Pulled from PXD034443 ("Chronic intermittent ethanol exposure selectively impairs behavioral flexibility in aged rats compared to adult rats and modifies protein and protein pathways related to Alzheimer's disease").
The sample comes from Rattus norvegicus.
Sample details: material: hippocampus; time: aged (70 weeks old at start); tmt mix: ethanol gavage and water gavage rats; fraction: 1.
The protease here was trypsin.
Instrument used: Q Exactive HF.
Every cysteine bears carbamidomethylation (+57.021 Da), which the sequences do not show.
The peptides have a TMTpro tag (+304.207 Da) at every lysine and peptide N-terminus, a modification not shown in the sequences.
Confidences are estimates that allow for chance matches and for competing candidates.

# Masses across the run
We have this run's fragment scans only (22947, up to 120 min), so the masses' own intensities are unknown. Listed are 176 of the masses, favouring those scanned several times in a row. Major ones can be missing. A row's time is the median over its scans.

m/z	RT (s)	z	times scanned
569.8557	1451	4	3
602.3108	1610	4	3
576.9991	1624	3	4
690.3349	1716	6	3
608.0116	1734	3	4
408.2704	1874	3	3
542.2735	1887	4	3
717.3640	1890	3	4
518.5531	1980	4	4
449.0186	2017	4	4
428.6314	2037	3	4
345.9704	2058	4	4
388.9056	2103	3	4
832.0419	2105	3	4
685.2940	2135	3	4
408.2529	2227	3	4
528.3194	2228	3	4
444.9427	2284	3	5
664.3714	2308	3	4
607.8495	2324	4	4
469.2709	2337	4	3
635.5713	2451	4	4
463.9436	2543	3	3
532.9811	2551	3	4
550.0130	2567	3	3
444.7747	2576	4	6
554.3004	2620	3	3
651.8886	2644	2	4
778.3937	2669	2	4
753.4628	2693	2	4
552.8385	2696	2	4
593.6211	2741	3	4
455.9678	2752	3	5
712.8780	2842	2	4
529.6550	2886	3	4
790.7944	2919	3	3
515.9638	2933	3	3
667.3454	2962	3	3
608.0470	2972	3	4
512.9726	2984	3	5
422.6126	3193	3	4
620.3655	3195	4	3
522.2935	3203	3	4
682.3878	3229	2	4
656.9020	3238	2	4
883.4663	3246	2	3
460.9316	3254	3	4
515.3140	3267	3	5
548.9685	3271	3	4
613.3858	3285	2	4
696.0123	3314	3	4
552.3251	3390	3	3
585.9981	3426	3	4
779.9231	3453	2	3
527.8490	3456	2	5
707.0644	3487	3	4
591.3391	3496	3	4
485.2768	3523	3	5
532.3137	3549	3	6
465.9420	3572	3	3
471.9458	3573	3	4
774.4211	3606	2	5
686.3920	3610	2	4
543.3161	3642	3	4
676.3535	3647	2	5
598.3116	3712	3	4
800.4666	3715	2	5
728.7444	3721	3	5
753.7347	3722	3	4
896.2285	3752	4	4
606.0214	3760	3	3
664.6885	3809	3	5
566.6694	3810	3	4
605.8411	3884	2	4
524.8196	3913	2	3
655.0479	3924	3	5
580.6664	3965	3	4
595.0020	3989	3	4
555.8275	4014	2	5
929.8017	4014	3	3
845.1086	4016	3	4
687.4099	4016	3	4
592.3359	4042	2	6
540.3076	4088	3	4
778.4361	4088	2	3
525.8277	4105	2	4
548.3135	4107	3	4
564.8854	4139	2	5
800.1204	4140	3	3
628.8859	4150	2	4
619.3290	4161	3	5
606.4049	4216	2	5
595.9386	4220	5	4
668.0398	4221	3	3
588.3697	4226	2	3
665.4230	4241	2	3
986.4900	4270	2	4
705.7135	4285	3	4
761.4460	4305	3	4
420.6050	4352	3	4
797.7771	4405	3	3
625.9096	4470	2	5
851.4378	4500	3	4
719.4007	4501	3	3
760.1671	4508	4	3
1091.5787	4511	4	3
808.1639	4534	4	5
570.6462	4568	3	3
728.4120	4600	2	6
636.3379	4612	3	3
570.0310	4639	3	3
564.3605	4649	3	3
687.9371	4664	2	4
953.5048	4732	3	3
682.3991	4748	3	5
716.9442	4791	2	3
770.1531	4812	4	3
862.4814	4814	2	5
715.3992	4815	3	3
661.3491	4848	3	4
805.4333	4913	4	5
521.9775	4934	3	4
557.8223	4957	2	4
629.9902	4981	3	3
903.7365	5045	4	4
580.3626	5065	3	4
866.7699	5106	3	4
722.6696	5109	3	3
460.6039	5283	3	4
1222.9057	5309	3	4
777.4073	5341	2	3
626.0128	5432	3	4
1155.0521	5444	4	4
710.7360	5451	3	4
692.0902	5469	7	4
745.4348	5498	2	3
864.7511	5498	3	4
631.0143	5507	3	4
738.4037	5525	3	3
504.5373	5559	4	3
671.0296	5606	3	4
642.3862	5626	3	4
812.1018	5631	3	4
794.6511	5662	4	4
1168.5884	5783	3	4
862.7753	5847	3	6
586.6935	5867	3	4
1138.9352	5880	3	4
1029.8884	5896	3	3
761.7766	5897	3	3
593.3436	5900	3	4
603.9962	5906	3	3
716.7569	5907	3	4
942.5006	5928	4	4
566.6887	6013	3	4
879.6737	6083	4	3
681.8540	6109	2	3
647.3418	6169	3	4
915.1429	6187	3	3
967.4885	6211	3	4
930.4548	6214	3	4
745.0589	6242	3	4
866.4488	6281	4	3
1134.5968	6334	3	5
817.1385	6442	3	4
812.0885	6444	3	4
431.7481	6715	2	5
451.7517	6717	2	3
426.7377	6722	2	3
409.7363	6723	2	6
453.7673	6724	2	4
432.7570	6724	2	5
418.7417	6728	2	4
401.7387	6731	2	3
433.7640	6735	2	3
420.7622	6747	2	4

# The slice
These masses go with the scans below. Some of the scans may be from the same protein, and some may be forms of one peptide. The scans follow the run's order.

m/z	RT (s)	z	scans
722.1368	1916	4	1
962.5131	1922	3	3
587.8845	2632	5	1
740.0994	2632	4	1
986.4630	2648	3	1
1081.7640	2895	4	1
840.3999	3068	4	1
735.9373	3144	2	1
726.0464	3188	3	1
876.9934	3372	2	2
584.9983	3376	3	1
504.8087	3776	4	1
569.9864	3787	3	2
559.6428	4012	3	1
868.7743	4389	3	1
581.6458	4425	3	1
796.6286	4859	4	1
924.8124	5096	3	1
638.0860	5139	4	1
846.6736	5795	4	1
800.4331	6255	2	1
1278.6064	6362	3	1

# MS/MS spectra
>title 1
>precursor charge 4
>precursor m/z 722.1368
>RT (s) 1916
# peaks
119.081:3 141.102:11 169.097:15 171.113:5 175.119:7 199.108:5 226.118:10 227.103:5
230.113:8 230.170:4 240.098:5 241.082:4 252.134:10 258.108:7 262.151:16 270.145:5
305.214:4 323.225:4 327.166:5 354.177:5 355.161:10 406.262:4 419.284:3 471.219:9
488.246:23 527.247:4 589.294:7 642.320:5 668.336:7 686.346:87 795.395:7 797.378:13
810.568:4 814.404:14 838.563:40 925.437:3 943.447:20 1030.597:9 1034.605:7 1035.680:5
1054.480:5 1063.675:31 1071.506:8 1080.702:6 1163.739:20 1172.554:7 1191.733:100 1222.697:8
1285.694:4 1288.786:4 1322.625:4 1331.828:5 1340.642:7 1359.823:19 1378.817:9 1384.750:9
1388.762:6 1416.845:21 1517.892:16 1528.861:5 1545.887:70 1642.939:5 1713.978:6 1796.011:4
Putative peptide: TKPQQPAGEPATQEQPTPESR - almost certain
Protein: Rabphilin-3A (Rph3a, P47709)
Annotated peaks:
* 141.102 = internal PA-CO
* 169.097 = internal PA
* 171.113 = internal PT-CO
* 175.119 = y1+
* 199.108 = internal PT
* 226.118 = internal PQ
* 227.103 = internal EP
* 230.113 = internal TQ
* 240.098 = internal QE-H2O
* 252.134 = internal PAT-H2O
* 258.108 = internal QE
* 262.151 = y2+
* 270.145 = internal PAT
* 305.214 = tag ion
* 327.166 = internal QPT
* 354.177 = internal PQQ
* 355.161 = internal EQP
* 406.262 = b1+
* 471.219 = y4-NH3+
* 488.246 = y4+
* 527.247 = y9-H2O++
* 589.294 = y5+
* 668.336 = y6-H2O+
* 686.346 = y6+
* 797.378 = y7-NH3+
* 810.568 = a2+
* 814.404 = y7+
* 838.563 = b2+
* 925.437 = y8-H2O+
* 943.447 = y8+
* 1035.680 = a4+
* 1054.480 = y9-NH3+
* 1063.675 = b4+
* 1071.506 = y9+
* 1163.739 = a5+
* 1172.554 = y10+
* 1191.733 = b5+
* 1288.786 = b6+
* 1322.625 = y12-H2O+
* 1331.828 = a7+
* 1340.642 = y12+
* 1359.823 = b7+
* 1416.845 = b8+
* 1517.892 = a9+
* 1528.861 = b9-NH3+
* 1545.887 = b9+
* 1642.939 = b10+
* 1713.978 = b11+

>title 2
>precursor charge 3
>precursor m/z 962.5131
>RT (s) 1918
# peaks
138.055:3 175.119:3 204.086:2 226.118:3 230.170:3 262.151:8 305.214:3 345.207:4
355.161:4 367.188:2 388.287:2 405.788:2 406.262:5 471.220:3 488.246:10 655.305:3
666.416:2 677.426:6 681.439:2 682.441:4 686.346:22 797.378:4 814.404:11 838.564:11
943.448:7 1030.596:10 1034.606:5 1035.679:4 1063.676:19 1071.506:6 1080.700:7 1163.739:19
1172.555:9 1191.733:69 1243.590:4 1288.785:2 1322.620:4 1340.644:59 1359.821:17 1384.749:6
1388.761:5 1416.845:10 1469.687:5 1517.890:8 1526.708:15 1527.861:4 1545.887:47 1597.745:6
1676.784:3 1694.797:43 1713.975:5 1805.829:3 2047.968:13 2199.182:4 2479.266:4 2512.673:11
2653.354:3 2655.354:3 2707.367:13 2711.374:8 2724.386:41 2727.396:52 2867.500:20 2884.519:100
Same neutral mass as scan 1, in a different charge state and at about the same time. The peaks in common include that scan's y2+, y4+, y6+, y7+, y8+, y9+, y10+ and y12+.
Putative peptide: TKPQQPAGEPATQEQPTPESR - almost certain
Protein: Rabphilin-3A (Rph3a, P47709)
Annotated peaks:
* 175.119 = y1+
* 226.118 = internal PQ
* 262.151 = y2+
* 305.214 = tag ion
* 355.161 = internal EQP
* 406.262 = b1+
* 471.220 = y4-NH3+
* 488.246 = y4+
* 655.305 = internal PATQEQ
* 686.346 = y6+
* 797.378 = y7-NH3+
* 814.404 = y7+
* 838.564 = b2+
* 943.448 = y8+
* 1035.679 = a4+
* 1063.676 = b4+
* 1071.506 = y9+
* 1163.739 = a5+
* 1172.555 = y10+
* 1191.733 = b5+
* 1243.590 = y11+
* 1288.785 = b6+
* 1340.644 = y12+
* 1359.821 = b7+
* 1416.845 = b8+
* 1469.687 = y13+
* 1517.890 = a9+
* 1526.708 = y14+
* 1545.887 = b9+
* 1597.745 = y15+
* 1676.784 = y16-H2O+
* 1694.797 = y16+
* 1713.975 = b11+
* 1805.829 = y17-NH3+
* 2047.968 = y19+

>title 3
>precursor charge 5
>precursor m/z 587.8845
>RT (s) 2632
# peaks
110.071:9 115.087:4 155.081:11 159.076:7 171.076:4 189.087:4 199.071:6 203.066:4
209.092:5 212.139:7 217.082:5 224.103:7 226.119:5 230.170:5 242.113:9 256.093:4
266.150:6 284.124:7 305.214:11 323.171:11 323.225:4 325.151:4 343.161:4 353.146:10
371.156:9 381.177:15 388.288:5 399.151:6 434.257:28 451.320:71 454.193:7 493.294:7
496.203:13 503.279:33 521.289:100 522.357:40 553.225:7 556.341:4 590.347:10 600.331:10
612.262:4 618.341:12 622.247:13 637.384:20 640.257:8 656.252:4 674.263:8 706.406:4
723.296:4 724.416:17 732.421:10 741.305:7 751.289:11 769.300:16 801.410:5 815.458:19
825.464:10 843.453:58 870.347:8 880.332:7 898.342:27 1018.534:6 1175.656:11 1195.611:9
Putative peptide: ESPPQPPADDGSEEPGSETSDAK - highly likely
Protein: Microtubule-associated protein tau (Mapt, P19332)
Annotated peaks:
* 155.081 = internal PG
* 171.076 = internal TS-H2O
* 189.087 = internal TS
* 199.071 = internal SE-H2O
* 203.066 = internal SD
* 217.082 = internal SE
* 224.103 = internal PGS-H2O
* 226.119 = internal PQ
* 242.113 = internal PGS
* 266.150 = internal PPA
* 284.124 = internal PAD
* 305.214 = tag ion
* 323.171 = internal PPQ
* 371.156 = internal EPGS
* 381.177 = internal PPAD
* 399.151 = internal PADD
* 434.257 = b1+
* 451.320 = y1+
* 493.294 = a2+
* 496.203 = internal PPADD
* 503.279 = b2-H2O+
* 521.289 = b2+
* 522.357 = y2+
* 553.225 = internal PPADDG
* 590.347 = a3+
* 600.331 = b3-H2O+
* 618.341 = b3+
* 637.384 = y3+
* 706.406 = y4-H2O+
* 724.416 = y4+
* 815.458 = a5+
* 825.464 = y5+
* 843.453 = b5+
* 1195.611 = y9+

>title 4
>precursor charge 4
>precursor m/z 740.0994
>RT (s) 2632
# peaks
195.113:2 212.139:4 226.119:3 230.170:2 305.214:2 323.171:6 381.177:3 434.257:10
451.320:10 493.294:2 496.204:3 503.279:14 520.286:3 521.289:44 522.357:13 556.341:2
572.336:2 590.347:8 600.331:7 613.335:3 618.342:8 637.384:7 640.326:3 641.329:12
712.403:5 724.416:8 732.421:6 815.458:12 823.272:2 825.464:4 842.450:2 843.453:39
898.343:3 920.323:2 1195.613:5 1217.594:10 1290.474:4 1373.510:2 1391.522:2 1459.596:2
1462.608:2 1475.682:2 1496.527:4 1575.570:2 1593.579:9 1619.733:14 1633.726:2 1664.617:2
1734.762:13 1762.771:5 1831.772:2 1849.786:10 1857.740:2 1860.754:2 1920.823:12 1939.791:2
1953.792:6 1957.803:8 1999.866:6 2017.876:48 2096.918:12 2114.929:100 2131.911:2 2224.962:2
Relative to scan 3, this peptide measures about 21.98 Da heavier. The peaks in common include scan 3's b3+, b5+, y1+, y2+, y3+, y4+, y5+ and y9+.
Putative peptide: ESPPQPPADDGSEEPGSETSDAK plus a sodium ion in place of a proton (+21.982 Da), site not determined - highly likely
Protein: Microtubule-associated protein tau (Mapt, P19332)
Annotated peaks:
* 195.113 = internal PP
* 226.119 = internal PQ
* 305.214 = tag ion
* 323.171 = internal PPQ
* 381.177 = internal PPAD
* 434.257 = b1+
* 451.320 = y1+
* 493.294 = a2+
* 496.204 = internal PPADD
* 503.279 = b2-H2O+
* 521.289 = b2+
* 522.357 = y2+
* 590.347 = a3+
* 600.331 = b3-H2O+
* 618.342 = b3+
* 637.384 = y3+
* 724.416 = y4+
* 815.458 = a5+
* 825.464 = y5+
* 843.453 = b5+
* 1195.613 = y9+
* 1475.682 = y11+
* 1619.733 = y13+
* 1734.762 = y14+
* 1762.771 = b14+
* 1831.772 = y15-H2O+
* 1849.786 = y15+
* 1920.823 = y16+
* 1999.866 = y17-H2O+
* 2017.876 = y17+
* 2096.918 = y18-H2O+
* 2114.929 = y18+
* 2224.962 = y19-H2O+

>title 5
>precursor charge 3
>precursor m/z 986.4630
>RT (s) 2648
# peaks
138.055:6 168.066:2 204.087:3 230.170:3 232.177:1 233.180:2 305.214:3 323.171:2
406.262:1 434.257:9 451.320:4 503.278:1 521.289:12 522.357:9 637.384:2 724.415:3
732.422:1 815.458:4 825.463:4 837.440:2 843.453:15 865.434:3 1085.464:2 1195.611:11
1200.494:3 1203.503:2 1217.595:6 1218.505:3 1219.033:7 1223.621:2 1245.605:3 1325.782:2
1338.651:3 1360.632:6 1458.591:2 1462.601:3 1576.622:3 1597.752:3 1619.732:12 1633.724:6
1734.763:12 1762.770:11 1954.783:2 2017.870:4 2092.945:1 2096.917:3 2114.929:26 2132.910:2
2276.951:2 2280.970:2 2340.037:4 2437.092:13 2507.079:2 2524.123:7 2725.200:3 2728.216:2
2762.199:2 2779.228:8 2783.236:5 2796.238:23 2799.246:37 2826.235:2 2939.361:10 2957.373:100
Same neutral mass as scan 4, at another charge and at about the same time. A modification may sit on another residue here, which would move the fragments between the two sites. Shared peaks include that scan's y2+, y3+, y4+, y5+, y9+, y14+, y17+ and y18+.
Putative peptide: ESPPQPPADDGSEEPGSETSDAK with a sodium ion in place of a proton (+21.982 Da); the site is not settled - highly likely
Protein: Microtubule-associated protein tau (Mapt, P19332)
Annotated peaks:
* 305.214 = tag ion
* 323.171 = internal PPQ
* 406.262 = a1+
* 434.257 = b1+
* 451.320 = y1+
* 503.278 = b2-H2O+
* 521.289 = b2+
* 522.357 = y2+
* 637.384 = y3+
* 724.415 = y4+
* 815.458 = a5+
* 825.463 = y5+
* 843.453 = b5+
* 1195.611 = y9+
* 1223.621 = b9+
* 1360.632 = b10+
* 1597.752 = y13+
* 1633.724 = b13+
* 1734.763 = y14+
* 1762.770 = b14+
* 2017.870 = y17+
* 2096.917 = y18-H2O+
* 2114.929 = y18+
* 2132.910 = b18+
* 2340.037 = y20+
* 2437.092 = y21+
* 2507.079 = b22+
* 2524.123 = y22+
* 2957.373 = precursor+

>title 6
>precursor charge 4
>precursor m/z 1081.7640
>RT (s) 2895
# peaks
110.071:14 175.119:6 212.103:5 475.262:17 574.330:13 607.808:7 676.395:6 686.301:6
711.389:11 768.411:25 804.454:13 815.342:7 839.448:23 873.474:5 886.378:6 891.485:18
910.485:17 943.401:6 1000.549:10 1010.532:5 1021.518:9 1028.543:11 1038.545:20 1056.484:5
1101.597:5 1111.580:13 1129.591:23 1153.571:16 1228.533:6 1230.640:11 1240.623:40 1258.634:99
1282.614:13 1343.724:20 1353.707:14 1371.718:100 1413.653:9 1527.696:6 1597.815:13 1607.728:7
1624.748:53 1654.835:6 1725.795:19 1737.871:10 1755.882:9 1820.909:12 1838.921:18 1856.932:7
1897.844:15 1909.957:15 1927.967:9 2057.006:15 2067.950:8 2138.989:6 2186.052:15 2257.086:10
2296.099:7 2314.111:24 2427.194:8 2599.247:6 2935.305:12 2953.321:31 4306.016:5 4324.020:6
Putative peptide: QATAQSHTEIPEGTTAEEAGIGDTPNMEDQAAGHVTQAR - highly likely
Protein: a variant or close relative of Microtubule-associated protein tau (Mapt, P19332)
Annotated peaks:
* 110.071 = H immonium
* 175.119 = y1+
* 212.103 = internal PN
* 475.262 = y4+
* 574.330 = y5+
* 676.395 = b4+
* 711.389 = y6+
* 768.411 = y7+
* 804.454 = b5+
* 839.448 = y8+
* 873.474 = b6-H2O+
* 891.485 = b6+
* 910.485 = y9+
* 1000.549 = a7+
* 1010.532 = b7-H2O+
* 1021.518 = y10-NH3+
* 1028.543 = b7+
* 1038.545 = y10+
* 1101.597 = a8+
* 1111.580 = b8-H2O+
* 1129.591 = b8+
* 1153.571 = y11+
* 1230.640 = a9+
* 1240.623 = b9-H2O+
* 1258.634 = b9+
* 1282.614 = y12+
* 1343.724 = a10+
* 1353.707 = b10-H2O+
* 1371.718 = b10+
* 1413.653 = y13+
* 1527.696 = y14+
* 1597.815 = b12+
* 1607.728 = y15-NH3+
* 1624.748 = y15+
* 1654.835 = b13+
* 1725.795 = y16+
* 1737.871 = b14-H2O+
* 1755.882 = b14+
* 1838.921 = b15-H2O+
* 1856.932 = b15+
* 1897.844 = y18+
* 1909.957 = b16-H2O+
* 1927.967 = b16+
* 2057.006 = b17+
* 2067.950 = y20+
* 2138.989 = y21+
* 2186.052 = b18+
* 2257.086 = b19+
* 2296.099 = b20-H2O+
* 2314.111 = b20+
* 2427.194 = b21+
* 2599.247 = b23+
* 2935.305 = y29-H2O+
* 2953.321 = y29+
* 4324.020 = precursor+

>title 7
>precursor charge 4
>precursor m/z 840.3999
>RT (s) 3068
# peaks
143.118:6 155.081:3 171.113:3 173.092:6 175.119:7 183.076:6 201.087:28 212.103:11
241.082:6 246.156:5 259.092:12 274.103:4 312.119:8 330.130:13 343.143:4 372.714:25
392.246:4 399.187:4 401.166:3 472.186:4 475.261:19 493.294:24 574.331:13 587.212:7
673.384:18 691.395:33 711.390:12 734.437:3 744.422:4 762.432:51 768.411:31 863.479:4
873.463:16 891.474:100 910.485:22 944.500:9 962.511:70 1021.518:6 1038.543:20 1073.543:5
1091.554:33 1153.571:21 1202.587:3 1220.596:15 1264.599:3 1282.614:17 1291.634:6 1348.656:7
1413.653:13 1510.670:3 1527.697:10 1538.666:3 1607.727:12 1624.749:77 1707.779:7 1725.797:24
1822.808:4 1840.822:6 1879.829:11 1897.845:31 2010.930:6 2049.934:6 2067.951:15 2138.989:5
Putative peptide: STPTAEAEEAGIGDTPNMEDQAAGHVTQAR - almost certain
Protein: a variant or close relative of Microtubule-associated protein tau (Mapt, P19332)
Annotated peaks:
* 143.118 = internal GI-CO
* 155.081 = internal TA-H2O
* 171.113 = internal GI
* 173.092 = internal TA
* 175.119 = y1+
* 183.076 = internal AE-H2O
* 201.087 = internal AE
* 212.103 = internal PN
* 241.082 = internal EE-H2O
* 246.156 = y2+
* 259.092 = internal EE
* 274.103 = internal GDT
* 312.119 = internal EAE-H2O
* 330.130 = internal EAE
* 343.143 = internal PNM
* 392.246 = b1+
* 399.187 = internal PTAE
* 401.166 = internal AEAE
* 472.186 = internal PNME
* 475.261 = y4+
* 493.294 = b2+
* 574.331 = y5+
* 587.212 = internal PNMED
* 673.384 = b4-H2O+
* 691.395 = b4+
* 711.390 = y6+
* 734.437 = a5+
* 744.422 = b5-H2O+
* 762.432 = b5+
* 768.411 = y7+
* 863.479 = a6+
* 873.463 = b6-H2O+
* 891.474 = b6+
* 910.485 = y9+
* 944.500 = b7-H2O+
* 962.511 = b7+
* 1021.518 = y10-NH3+
* 1038.543 = y10+
* 1073.543 = b8-H2O+
* 1091.554 = b8+
* 1153.571 = y11+
* 1202.587 = b9-H2O+
* 1220.596 = b9+
* 1264.599 = y12-H2O+
* 1282.614 = y12+
* 1291.634 = b10+
* 1348.656 = b11+
* 1413.653 = y13+
* 1510.670 = y14-NH3+
* 1527.697 = y14+
* 1607.727 = y15-NH3+
* 1624.749 = y15+
* 1707.779 = y16-H2O+
* 1725.797 = y16+
* 1822.808 = y17-H2O+
* 1840.822 = y17+
* 1879.829 = y18-H2O+
* 1897.845 = y18+
* 2010.930 = y19+
* 2049.934 = y20-H2O+
* 2067.951 = y20+
* 2138.989 = y21+

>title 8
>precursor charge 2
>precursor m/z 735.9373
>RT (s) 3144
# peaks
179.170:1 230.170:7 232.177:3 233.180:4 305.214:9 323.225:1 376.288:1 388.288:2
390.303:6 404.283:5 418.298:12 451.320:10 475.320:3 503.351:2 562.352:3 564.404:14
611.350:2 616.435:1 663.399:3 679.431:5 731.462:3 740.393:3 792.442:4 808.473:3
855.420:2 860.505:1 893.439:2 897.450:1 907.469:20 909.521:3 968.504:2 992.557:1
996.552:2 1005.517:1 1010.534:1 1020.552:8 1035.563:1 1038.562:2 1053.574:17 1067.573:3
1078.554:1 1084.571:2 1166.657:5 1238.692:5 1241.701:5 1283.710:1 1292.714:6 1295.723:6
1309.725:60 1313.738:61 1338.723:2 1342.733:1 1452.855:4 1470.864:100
Putative peptide: IGSTEN(deam)LK - almost certain
Protein: Microtubule-associated protein tau (Mapt, P19332)
Annotated peaks:
* 305.214 = tag ion
* 390.303 = a1+
* 418.298 = b1+
* 451.320 = y1+
* 475.320 = b2+
* 562.352 = b3+
* 564.404 = y2+
* 663.399 = b4+
* 679.431 = y3+
* 792.442 = b5+
* 808.473 = y4+
* 907.469 = b6+
* 909.521 = y5+
* 992.557 = a7+
* 996.552 = y6+
* 1020.552 = b7+
* 1035.563 = y7-H2O+
* 1053.574 = y7+
* 1470.864 = precursor+

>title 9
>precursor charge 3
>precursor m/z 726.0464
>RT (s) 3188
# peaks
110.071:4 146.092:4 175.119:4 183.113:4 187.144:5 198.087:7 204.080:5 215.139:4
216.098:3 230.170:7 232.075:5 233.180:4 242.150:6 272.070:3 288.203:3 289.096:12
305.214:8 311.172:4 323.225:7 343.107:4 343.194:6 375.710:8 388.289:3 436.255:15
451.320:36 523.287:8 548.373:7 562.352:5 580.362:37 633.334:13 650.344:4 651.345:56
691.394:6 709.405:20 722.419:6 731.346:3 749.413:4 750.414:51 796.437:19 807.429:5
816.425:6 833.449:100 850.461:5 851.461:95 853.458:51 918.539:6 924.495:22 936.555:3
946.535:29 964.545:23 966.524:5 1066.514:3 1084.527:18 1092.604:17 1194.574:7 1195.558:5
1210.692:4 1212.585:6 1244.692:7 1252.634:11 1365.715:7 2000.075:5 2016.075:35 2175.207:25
Putative peptide: MSQVTIQCAGSEEK - almost certain
Protein: Rho guanine nucleotide exchange factor 7 (Arhgef7, A0A8I6AP31)
Annotated peaks:
* 187.144 = internal TI-CO
* 198.087 = internal SQ-H2O
* 204.080 = internal CA-CO
* 215.139 = internal TI
* 216.098 = internal SQ
* 232.075 = internal CA
* 242.150 = internal IQ
* 289.096 = internal QC
* 305.214 = tag ion
* 436.255 = b1+
* 451.320 = y1+
* 523.287 = b2+
* 562.352 = y2-H2O+
* 580.362 = y2+
* 633.334 = b3-H2O+
* 651.345 = b3+
* 691.394 = y3-H2O+
* 709.405 = y3+
* 722.419 = a4+
* 750.414 = b4+
* 796.437 = y4+
* 833.449 = b5-H2O+
* 851.461 = b5+
* 853.458 = y5+
* 924.495 = y6+
* 936.555 = a6+
* 946.535 = b6-H2O+
* 964.545 = b6+
* 1066.514 = y7-H2O+
* 1084.527 = y7+
* 1092.604 = b7+
* 1194.574 = y8-H2O+
* 1195.558 = y8-NH3+
* 1212.585 = y8+
* 1252.634 = b8+

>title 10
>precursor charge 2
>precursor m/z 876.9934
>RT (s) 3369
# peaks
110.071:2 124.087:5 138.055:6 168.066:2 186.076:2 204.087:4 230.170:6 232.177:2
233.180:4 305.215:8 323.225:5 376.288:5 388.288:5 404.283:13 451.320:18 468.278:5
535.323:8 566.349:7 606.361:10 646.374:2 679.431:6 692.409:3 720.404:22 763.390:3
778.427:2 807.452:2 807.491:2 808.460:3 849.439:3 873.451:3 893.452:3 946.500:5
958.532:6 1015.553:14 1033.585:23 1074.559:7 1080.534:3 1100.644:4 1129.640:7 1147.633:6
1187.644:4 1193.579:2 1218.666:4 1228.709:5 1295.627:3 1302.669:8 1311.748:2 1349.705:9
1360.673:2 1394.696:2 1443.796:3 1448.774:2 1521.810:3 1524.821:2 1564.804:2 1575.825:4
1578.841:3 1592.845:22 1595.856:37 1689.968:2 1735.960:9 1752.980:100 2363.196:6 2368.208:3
Putative peptide: VMANPEQIDK - almost certain
Protein: X-ray repair cross-complementing protein 6 (G22p1, Q8VIB1)
Annotated peaks:
* 305.215 = tag ion
* 376.288 = a1+
* 404.283 = b1+
* 451.320 = y1+
* 535.323 = b2+
* 566.349 = y2+
* 606.361 = b3+
* 679.431 = y3+
* 692.409 = a4+
* 720.404 = b4+
* 807.491 = y4+
* 946.500 = b6+
* 1033.585 = y6+
* 1074.559 = b7+
* 1147.633 = y7+
* 1187.644 = b8+
* 1218.666 = y8+
* 1302.669 = b9+
* 1349.705 = y9+
* 1752.980 = precursor+

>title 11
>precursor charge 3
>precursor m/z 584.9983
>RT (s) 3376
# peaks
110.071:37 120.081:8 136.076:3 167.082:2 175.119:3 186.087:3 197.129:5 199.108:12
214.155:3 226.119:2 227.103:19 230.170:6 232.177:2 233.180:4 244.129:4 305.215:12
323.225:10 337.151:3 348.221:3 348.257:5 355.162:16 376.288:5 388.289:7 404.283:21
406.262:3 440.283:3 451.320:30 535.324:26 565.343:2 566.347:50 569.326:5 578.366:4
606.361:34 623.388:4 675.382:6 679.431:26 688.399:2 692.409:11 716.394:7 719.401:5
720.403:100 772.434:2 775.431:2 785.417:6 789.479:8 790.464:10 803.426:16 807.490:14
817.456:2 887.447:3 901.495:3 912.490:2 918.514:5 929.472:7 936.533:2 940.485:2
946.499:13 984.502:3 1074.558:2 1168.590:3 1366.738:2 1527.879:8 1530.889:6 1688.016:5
The same neutral mass as scan 10, at another charge and at about the same time. Shared peaks include scan 10's b3+, b4+, b6+, b7+, y1+, y2+, y3+ and y4+.
Putative peptide: VMANPEQIDK - almost certain
Protein: X-ray repair cross-complementing protein 6 (G22p1, Q8VIB1)
Annotated peaks:
* 186.087 = internal AN
* 199.108 = internal PE-CO
* 227.103 = internal PE
* 305.215 = tag ion
* 337.151 = internal PEQ-H2O
* 355.162 = internal PEQ
* 376.288 = a1+
* 404.283 = b1+
* 451.320 = y1+
* 535.324 = b2+
* 566.347 = y2+
* 578.366 = a3+
* 606.361 = b3+
* 679.431 = y3+
* 692.409 = a4+
* 720.403 = b4+
* 789.479 = y4-H2O+
* 790.464 = y4-NH3+
* 807.490 = y4+
* 817.456 = b5+
* 918.514 = y5-H2O+
* 929.472 = b6-NH3+
* 936.533 = y5+
* 946.499 = b6+
* 1074.558 = b7+

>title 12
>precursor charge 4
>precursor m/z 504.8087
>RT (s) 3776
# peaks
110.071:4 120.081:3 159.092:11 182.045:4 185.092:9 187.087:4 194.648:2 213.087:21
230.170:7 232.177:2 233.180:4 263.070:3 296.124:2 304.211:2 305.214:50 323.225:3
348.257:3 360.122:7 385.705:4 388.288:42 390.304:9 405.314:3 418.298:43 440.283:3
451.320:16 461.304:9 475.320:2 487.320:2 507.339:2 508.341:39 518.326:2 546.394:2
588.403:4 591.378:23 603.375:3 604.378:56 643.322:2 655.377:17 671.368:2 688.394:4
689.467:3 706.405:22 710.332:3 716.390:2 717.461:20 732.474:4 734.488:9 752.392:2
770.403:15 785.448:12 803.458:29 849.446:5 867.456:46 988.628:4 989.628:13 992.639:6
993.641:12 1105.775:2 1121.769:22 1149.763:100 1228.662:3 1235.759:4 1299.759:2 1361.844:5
Putative peptide: LWLKPDM(ox)GK - almost certain
Protein: Rabphilin-3A (Rph3a, P47709)
Annotated peaks:
* 159.092 = W immonium
* 185.092 = internal PD-CO
* 213.087 = internal PD
* 263.070 = internal DM(ox)
* 305.214 = tag ion
* 360.122 = internal PDM(ox)
* 385.705 = y4++
* 390.304 = a1+
* 418.298 = b1+
* 451.320 = y1+
* 508.341 = y2+
* 546.394 = internal LK
* 591.378 = y3-CH4SO+
* 604.378 = b2+
* 655.377 = y3+
* 689.467 = a3+
* 706.405 = y4-CH4SO+
* 717.461 = b3+
* 732.474 = internal WLK
* 752.392 = y4-H2O+
* 770.403 = y4+
* 803.458 = y5-CH4SO+
* 849.446 = y5-H2O+
* 867.456 = y5+
* 1121.769 = a4+
* 1149.763 = b4+
* 1235.759 = y6-CH4SO+
* 1299.759 = y6+
* 1361.844 = b6+

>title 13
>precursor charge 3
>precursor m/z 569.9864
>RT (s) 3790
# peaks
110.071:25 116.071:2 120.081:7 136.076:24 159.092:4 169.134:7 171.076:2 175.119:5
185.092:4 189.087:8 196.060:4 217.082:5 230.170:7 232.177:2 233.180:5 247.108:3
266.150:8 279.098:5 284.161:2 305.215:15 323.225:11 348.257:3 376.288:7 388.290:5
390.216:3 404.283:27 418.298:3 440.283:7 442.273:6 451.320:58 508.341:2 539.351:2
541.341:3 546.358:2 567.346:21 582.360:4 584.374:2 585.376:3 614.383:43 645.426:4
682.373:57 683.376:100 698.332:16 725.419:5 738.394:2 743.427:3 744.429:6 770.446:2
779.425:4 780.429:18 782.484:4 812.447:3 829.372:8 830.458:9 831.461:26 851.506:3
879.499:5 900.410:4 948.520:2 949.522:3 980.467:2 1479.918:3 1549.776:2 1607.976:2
Putative peptide: VYDPVSEYK - almost certain
Protein: phosphatidylinositol-3,5-bisphosphate 3-phosphatase (Mtmr1, A0A8I5Y1D5)
Annotated peaks:
* 136.076 = Y immonium
* 189.087 = internal SE-CO
* 217.082 = internal SE
* 266.150 = internal PVS-H2O
* 279.098 = internal YD
* 284.161 = internal PVS
* 305.215 = tag ion
* 376.288 = a1+
* 404.283 = b1+
* 451.320 = y1+
* 539.351 = a2+
* 567.346 = b2+
* 614.383 = y2+
* 682.373 = b3+
* 725.419 = y3-H2O+
* 743.427 = y3+
* 779.425 = b4+
* 812.447 = y4-H2O+
* 830.458 = y4+

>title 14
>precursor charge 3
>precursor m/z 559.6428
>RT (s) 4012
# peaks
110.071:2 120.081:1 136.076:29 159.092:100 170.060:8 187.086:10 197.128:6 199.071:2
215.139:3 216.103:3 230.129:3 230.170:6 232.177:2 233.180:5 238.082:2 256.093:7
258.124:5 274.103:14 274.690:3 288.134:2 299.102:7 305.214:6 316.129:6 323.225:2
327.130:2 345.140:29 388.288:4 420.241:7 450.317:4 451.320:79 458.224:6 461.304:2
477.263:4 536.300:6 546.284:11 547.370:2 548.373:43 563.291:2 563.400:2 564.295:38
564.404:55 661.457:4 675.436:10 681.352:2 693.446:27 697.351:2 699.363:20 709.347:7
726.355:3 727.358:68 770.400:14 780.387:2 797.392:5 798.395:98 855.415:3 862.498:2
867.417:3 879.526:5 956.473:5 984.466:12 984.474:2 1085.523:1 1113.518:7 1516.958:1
Putative peptide: DGSYAWEIK - almost certain
Protein: LRP chaperone MESD (Mesd, Q5U2R7)
Annotated peaks:
* 136.076 = Y immonium
* 159.092 = W immonium
* 230.129 = internal AW-CO
* 258.124 = internal AW
* 288.134 = internal WE-CO
* 305.214 = tag ion
* 316.129 = internal WE
* 420.241 = b1+
* 451.320 = y1+
* 477.263 = b2+
* 536.300 = a3+
* 546.284 = b3-H2O+
* 564.295 = b3+
* 564.404 = y2+
* 675.436 = y3-H2O+
* 693.446 = y3+
* 699.363 = a4+
* 709.347 = b4-H2O+
* 727.358 = b4+
* 770.400 = a5+
* 780.387 = b5-H2O+
* 798.395 = b5+
* 862.498 = y4-NH3+
* 879.526 = y4+
* 956.473 = a6+
* 984.474 = b6+
* 1085.523 = a7+
* 1113.518 = b7+

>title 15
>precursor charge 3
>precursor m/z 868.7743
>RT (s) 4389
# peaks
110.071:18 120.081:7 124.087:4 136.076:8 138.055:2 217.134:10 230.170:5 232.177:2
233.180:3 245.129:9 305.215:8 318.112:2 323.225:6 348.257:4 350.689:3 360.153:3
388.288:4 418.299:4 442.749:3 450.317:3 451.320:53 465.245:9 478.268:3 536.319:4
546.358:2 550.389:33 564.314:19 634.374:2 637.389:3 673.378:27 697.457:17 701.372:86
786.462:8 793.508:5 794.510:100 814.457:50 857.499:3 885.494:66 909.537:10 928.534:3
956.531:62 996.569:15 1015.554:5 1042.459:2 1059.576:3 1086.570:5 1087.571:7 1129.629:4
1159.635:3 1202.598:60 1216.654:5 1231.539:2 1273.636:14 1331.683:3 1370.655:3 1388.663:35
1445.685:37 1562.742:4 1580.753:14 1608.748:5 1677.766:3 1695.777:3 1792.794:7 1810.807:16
Putative peptide: CVHLAAMDAN(deam)GYSDPFVK - almost certain
Protein: Rabphilin-3A (Rph3a, P47709)
Annotated peaks:
* 110.071 = H immonium
* 120.081 = F immonium
* 136.076 = Y immonium
* 217.134 = internal PF-CO
* 245.129 = internal PF
* 305.215 = tag ion
* 318.112 = internal AMD
* 360.153 = internal DPF
* 451.320 = y1+
* 465.245 = b1+
* 536.319 = a2+
* 550.389 = y2+
* 564.314 = b2+
* 673.378 = a3+
* 697.457 = y3+
* 701.372 = b3+
* 786.462 = a4+
* 794.510 = y4+
* 814.457 = b4+
* 857.499 = a5+
* 885.494 = b5+
* 909.537 = y5+
* 928.534 = a6+
* 956.531 = b6+
* 996.569 = y6+
* 1059.576 = a7+
* 1087.571 = b7+
* 1159.635 = y7+
* 1202.598 = b8+
* 1216.654 = y8+
* 1273.636 = b9+
* 1331.683 = y9+
* 1370.655 = b10-H2O+
* 1388.663 = b10+
* 1445.685 = b11+
* 1580.753 = a12+
* 1608.748 = b12+
* 1677.766 = b13-H2O+
* 1695.777 = b13+
* 1792.794 = b14-H2O+
* 1810.807 = b14+

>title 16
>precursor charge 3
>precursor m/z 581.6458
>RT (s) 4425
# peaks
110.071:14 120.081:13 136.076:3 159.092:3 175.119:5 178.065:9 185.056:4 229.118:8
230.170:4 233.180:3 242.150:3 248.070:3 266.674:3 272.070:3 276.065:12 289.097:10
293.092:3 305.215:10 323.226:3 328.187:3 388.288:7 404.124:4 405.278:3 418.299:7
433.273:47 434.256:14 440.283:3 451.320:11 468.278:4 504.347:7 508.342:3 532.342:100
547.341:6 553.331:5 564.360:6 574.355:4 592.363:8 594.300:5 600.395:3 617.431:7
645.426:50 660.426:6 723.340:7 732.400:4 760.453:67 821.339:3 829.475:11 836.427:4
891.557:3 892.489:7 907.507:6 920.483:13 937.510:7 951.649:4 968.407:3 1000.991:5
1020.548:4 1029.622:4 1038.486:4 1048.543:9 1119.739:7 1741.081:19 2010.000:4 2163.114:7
Putative peptide: LSSLSDLEQQYR - highly likely
Protein: Receptor protein-tyrosine kinase (Erbb4, A6KFE7)
Annotated peaks:
* 136.076 = Y immonium
* 175.119 = y1+
* 305.215 = tag ion
* 418.299 = b1+
* 574.355 = b3-H2O+
* 592.363 = b3+
* 594.300 = y4+
* 723.340 = y5+
* 836.427 = y6+
* 907.507 = b6+
* 1038.486 = y8+

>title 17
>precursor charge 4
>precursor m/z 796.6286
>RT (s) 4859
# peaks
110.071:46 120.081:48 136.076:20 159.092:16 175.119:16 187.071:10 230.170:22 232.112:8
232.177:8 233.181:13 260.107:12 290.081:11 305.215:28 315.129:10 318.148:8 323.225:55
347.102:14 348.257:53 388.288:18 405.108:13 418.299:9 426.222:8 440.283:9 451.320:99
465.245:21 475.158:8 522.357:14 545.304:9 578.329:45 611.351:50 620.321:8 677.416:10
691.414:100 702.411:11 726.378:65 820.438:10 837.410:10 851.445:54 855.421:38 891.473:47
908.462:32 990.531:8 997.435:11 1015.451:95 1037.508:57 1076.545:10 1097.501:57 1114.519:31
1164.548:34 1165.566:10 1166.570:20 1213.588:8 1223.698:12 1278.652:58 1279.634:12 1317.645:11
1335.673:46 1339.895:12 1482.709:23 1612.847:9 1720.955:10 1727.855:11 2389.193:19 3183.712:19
Putative peptide: CILCGEQLGM(ox)LGSACVVCEDCK - almost certain
Protein: Rabphilin-3A (Rph3a, P47709)
Annotated peaks:
* 187.071 = internal GE
* 232.112 = internal CV-CO
* 260.107 = internal CV
* 290.081 = internal CE
* 305.215 = tag ion
* 315.129 = internal GEQ
* 318.148 = internal LGM(ox)
* 347.102 = internal CGE
* 405.108 = internal CED
* 451.320 = y1+
* 465.245 = b1+
* 475.158 = internal CGEQ
* 578.329 = b2+
* 611.351 = y2+
* 691.414 = b3+
* 726.378 = y3+
* 837.410 = y4-H2O+
* 851.445 = b4+
* 855.421 = y4+
* 908.462 = b5+
* 997.435 = y5-H2O+
* 1015.451 = y5+
* 1037.508 = b6+
* 1097.501 = y6-NH3+
* 1114.519 = y6+
* 1165.566 = b7+
* 1213.588 = y7+
* 1278.652 = b8+
* 1335.673 = b9+
* 1482.709 = b10+

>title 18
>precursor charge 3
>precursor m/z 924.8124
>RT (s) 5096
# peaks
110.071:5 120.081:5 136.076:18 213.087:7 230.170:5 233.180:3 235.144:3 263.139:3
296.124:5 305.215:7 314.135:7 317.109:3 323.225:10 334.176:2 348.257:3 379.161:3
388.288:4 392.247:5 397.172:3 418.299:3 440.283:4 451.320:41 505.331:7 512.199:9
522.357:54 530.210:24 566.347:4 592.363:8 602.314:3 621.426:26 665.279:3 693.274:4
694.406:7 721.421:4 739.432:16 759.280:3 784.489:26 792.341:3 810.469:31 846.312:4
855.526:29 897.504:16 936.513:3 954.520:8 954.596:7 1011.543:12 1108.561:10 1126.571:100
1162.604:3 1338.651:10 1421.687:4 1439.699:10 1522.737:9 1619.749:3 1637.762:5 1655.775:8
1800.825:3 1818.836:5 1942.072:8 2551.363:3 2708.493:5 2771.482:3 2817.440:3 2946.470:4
Putative peptide: SISFASGGDPDTTDYVAYVAK - almost certain
Protein: SHC-transforming protein 3 (Shc3, O70143)
Annotated peaks:
* 120.081 = F immonium
* 136.076 = Y immonium
* 213.087 = internal DP
* 235.144 = internal YV-CO
* 263.139 = internal YV
* 296.124 = internal PDT-H2O
* 305.215 = tag ion
* 314.135 = internal PDT
* 317.109 = internal SGGD
* 334.176 = internal YVA
* 392.247 = b1+
* 451.320 = y1+
* 505.331 = b2+
* 522.357 = y2+
* 530.210 = internal PDTTD
* 592.363 = b3+
* 621.426 = y3+
* 693.274 = internal PDTTDY
* 721.421 = b4-H2O+
* 739.432 = b4+
* 784.489 = y4+
* 810.469 = b5+
* 855.526 = y5+
* 897.504 = b6+
* 936.513 = b7-H2O+
* 954.520 = b7+
* 954.596 = y6+
* 1011.543 = b8+
* 1108.561 = b9-H2O+
* 1126.571 = b9+
* 1338.651 = b11+
* 1421.687 = b12-H2O+
* 1439.699 = b12+
* 1522.737 = b13-H2O+
* 1637.762 = b14-H2O+
* 1655.775 = b14+
* 1800.825 = b15-H2O+
* 1818.836 = b15+

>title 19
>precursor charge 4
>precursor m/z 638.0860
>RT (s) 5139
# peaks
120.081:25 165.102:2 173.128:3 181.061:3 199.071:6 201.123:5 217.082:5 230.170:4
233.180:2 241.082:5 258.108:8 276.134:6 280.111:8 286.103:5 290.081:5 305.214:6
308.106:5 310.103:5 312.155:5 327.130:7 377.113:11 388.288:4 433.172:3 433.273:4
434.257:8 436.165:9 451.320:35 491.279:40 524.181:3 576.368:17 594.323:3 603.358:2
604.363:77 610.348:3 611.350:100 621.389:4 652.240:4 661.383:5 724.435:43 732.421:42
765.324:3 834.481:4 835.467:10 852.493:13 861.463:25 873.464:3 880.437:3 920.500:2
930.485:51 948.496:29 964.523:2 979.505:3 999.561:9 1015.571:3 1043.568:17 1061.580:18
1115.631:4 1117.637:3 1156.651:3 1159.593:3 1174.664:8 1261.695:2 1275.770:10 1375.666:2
Putative peptide: EGIQESLISECFQICK - almost certain
Protein: Syntaxin binding protein 5L (Stxbp5l, D3ZU84)
Annotated peaks:
* 120.081 = F immonium
* 173.128 = internal SL-CO
* 199.071 = internal ES-H2O
* 201.123 = internal SL
* 217.082 = internal ES
* 258.108 = internal QE
* 276.134 = internal FQ
* 280.111 = internal CF-CO
* 290.081 = internal EC
* 305.214 = tag ion
* 308.106 = internal CF
* 377.113 = internal SEC
* 434.257 = b1+
* 436.165 = internal CFQ
* 451.320 = y1+
* 491.279 = b2+
* 524.181 = internal SECF
* 576.368 = a3+
* 594.323 = y2-NH3+
* 604.363 = b3+
* 611.350 = y2+
* 724.435 = y3+
* 732.421 = b4+
* 834.481 = y4-H2O+
* 835.467 = y4-NH3+
* 852.493 = y4+
* 861.463 = b5+
* 920.500 = a6+
* 930.485 = b6-H2O+
* 948.496 = b6+
* 999.561 = y5+
* 1043.568 = b7-H2O+
* 1061.580 = b7+
* 1156.651 = b8-H2O+
* 1159.593 = y6+
* 1174.664 = b8+
* 1261.695 = b9+
* 1375.666 = y8+

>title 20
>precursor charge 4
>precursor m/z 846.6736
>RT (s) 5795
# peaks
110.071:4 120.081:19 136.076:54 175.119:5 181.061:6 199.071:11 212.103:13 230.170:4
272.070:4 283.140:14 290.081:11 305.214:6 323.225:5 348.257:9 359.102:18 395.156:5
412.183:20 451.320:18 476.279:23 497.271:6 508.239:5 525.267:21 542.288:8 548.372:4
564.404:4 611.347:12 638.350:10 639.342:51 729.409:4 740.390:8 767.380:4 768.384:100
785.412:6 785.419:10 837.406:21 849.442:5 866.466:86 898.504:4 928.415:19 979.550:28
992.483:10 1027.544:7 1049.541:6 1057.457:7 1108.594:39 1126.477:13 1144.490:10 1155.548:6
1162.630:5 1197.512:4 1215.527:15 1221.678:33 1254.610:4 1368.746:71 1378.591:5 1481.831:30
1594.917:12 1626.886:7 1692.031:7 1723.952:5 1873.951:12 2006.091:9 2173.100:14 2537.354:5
Putative peptide: GGGYECESAYPNAELIFLEIPNIHVMR - almost certain
Protein: phosphatidylinositol-3,5-bisphosphate 3-phosphatase (Mtmr1, A0A8I5Y1D5)
Annotated peaks:
* 110.071 = H immonium
* 120.081 = F immonium
* 136.076 = Y immonium
* 175.119 = y1+
* 212.103 = internal PN
* 272.070 = internal EC-H2O
* 283.140 = internal PNA
* 290.081 = internal EC
* 305.214 = tag ion
* 412.183 = internal PNAE
* 476.279 = b3+
* 525.267 = internal PNAEL
* 542.288 = y4+
* 611.347 = y10++
* 638.350 = y5-NH3+
* 639.342 = b4+
* 740.390 = a5+
* 768.384 = b5+
* 849.442 = y7-NH3+
* 866.466 = y7+
* 928.415 = b6+
* 979.550 = y8+
* 1057.457 = b7+
* 1108.594 = y9+
* 1126.477 = b8-H2O+
* 1144.490 = b8+
* 1197.512 = b9-H2O+
* 1215.527 = b9+
* 1221.678 = y10+
* 1368.746 = y11+
* 1378.591 = b10+
* 1481.831 = y12+
* 1594.917 = y13+
* 1723.952 = y14+
* 2006.091 = y17+

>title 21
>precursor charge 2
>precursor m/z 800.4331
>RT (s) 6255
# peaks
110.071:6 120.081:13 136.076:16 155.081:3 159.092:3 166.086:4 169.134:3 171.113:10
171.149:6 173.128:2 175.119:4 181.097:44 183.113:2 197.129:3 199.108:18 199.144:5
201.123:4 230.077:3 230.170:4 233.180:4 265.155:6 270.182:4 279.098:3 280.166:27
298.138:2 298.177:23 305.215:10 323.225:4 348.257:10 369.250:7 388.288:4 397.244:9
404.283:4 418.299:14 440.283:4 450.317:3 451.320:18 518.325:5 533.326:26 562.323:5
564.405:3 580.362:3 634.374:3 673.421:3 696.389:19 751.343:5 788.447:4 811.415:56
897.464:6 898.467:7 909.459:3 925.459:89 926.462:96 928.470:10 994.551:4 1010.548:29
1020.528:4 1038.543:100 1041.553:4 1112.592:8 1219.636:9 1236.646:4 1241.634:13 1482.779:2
Putative peptide: unassigned

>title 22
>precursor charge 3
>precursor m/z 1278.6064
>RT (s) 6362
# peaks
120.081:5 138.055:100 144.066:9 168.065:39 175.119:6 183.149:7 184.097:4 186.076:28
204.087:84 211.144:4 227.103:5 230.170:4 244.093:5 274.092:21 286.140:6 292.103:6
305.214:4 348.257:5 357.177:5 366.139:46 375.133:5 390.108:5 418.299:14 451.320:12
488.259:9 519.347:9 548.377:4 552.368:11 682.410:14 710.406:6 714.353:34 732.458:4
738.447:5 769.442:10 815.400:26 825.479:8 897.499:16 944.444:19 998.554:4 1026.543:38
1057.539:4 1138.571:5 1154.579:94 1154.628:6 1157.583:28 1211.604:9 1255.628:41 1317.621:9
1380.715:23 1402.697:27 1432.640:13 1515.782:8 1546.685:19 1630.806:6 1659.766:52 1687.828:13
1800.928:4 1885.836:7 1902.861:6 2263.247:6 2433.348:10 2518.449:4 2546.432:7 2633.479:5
Putative peptide: LTYSQEMCDNIQDMLGDLFTPIETPEAQNR - almost certain
Protein: Syntaxin binding protein 5L (Stxbp5l, D3ZU84)
Annotated peaks:
* 120.081 = F immonium
* 175.119 = y1+
* 183.149 = internal PI-CO
* 211.144 = internal PI
* 227.103 = internal PE
* 244.093 = internal QD
* 286.140 = internal LGD
* 305.214 = tag ion
* 357.177 = internal IQD
* 375.133 = internal QDM
* 390.108 = internal CDN
* 418.299 = b1+
* 488.259 = y4+
* 519.347 = b2+
* 682.410 = b3+
* 714.353 = y6+
* 769.442 = b4+
* 815.400 = y7+
* 897.499 = b5+
* 944.444 = y8+
* 998.554 = a6+
* 1026.543 = b6+
* 1154.579 = y10+
* 1157.583 = b7+
* 1255.628 = y11+
* 1317.621 = b8+
* 1402.697 = y12+
* 1432.640 = b9+
* 1515.782 = y13+
* 1546.685 = b10+
* 1630.806 = y14+
* 1659.766 = b11+
* 1687.828 = y15+
* 1800.928 = y16+
* 1885.836 = b13-NH3+
* 1902.861 = b13+

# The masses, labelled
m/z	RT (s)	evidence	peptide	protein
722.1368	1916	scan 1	TKPQQPAGEPATQEQPTPESR	Rph3a
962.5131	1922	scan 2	TKPQQPAGEPATQEQPTPESR	Rph3a
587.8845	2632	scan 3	ESPPQPPADDGSEEPGSETSDAK	Mapt
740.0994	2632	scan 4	ESPPQPPADDGSEEPGSETSDAK plus a sodium ion in place of a proton (+21.982 Da), site not determined	Mapt
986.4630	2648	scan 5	ESPPQPPADDGSEEPGSETSDAK and a sodium ion in place of a proton (+21.982 Da), position not fixed by the fragments	Mapt
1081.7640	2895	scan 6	QATAQSHTEIPEGTTAEEAGIGDTPNMEDQAAGHVTQAR	a variant or close relative of Mapt
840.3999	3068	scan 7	STPTAEAEEAGIGDTPNMEDQAAGHVTQAR	a variant or close relative of Mapt
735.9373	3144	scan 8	IGSTEN(deam)LK	Mapt
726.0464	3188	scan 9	MSQVTIQCAGSEEK	Arhgef7
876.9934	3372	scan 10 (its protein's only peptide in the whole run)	VMANPEQIDK	G22p1 (rests on one peptide)
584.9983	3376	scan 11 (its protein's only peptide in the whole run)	VMANPEQIDK	G22p1 (rests on one peptide)
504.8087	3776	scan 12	LWLKPDM(ox)GK	Rph3a
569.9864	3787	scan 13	VYDPVSEYK	Mtmr1
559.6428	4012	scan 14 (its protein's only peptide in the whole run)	DGSYAWEIK	Mesd (rests on one peptide)
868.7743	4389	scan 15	CVHLAAMDAN(deam)GYSDPFVK	Rph3a
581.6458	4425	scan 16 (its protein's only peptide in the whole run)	LSSLSDLEQQYR	Erbb4 (rests on one peptide)
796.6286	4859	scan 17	CILCGEQLGM(ox)LGSACVVCEDCK	Rph3a
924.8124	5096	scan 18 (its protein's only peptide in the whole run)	SISFASGGDPDTTDYVAYVAK	Shc3 (rests on one peptide)
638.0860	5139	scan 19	EGIQESLISECFQICK	Stxbp5l
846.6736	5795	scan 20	GGGYECESAYPNAELIFLEIPNIHVMR	Mtmr1
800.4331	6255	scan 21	unlabelled	-
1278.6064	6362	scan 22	LTYSQEMCDNIQDMLGDLFTPIETPEAQNR	Stxbp5l

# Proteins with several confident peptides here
- Scans 1, 2, 12, 15 and 17: 4 peptides of Rabphilin-3A (Rph3a, P47709). These scans cover residues 94-115, 172-192 and 564-590 of its 684 residues.
- Scans 3, 4, 5, 6, 7 and 8: 4 peptides of Microtubule-associated protein tau (Mapt, P19332) or of its close relatives.
- Scans 13 and 20: 2 peptides of phosphatidylinositol-3,5-bisphosphate 3-phosphatase (Mtmr1, A0A8I5Y1D5). These scans cover residues 253-261 and 379-405 of its 689 residues.
- Scans 19 and 22: 2 peptides of Syntaxin binding protein 5L (Stxbp5l, D3ZU84). These scans cover residues 47-62 and 1050-1079 of its 1185 residues.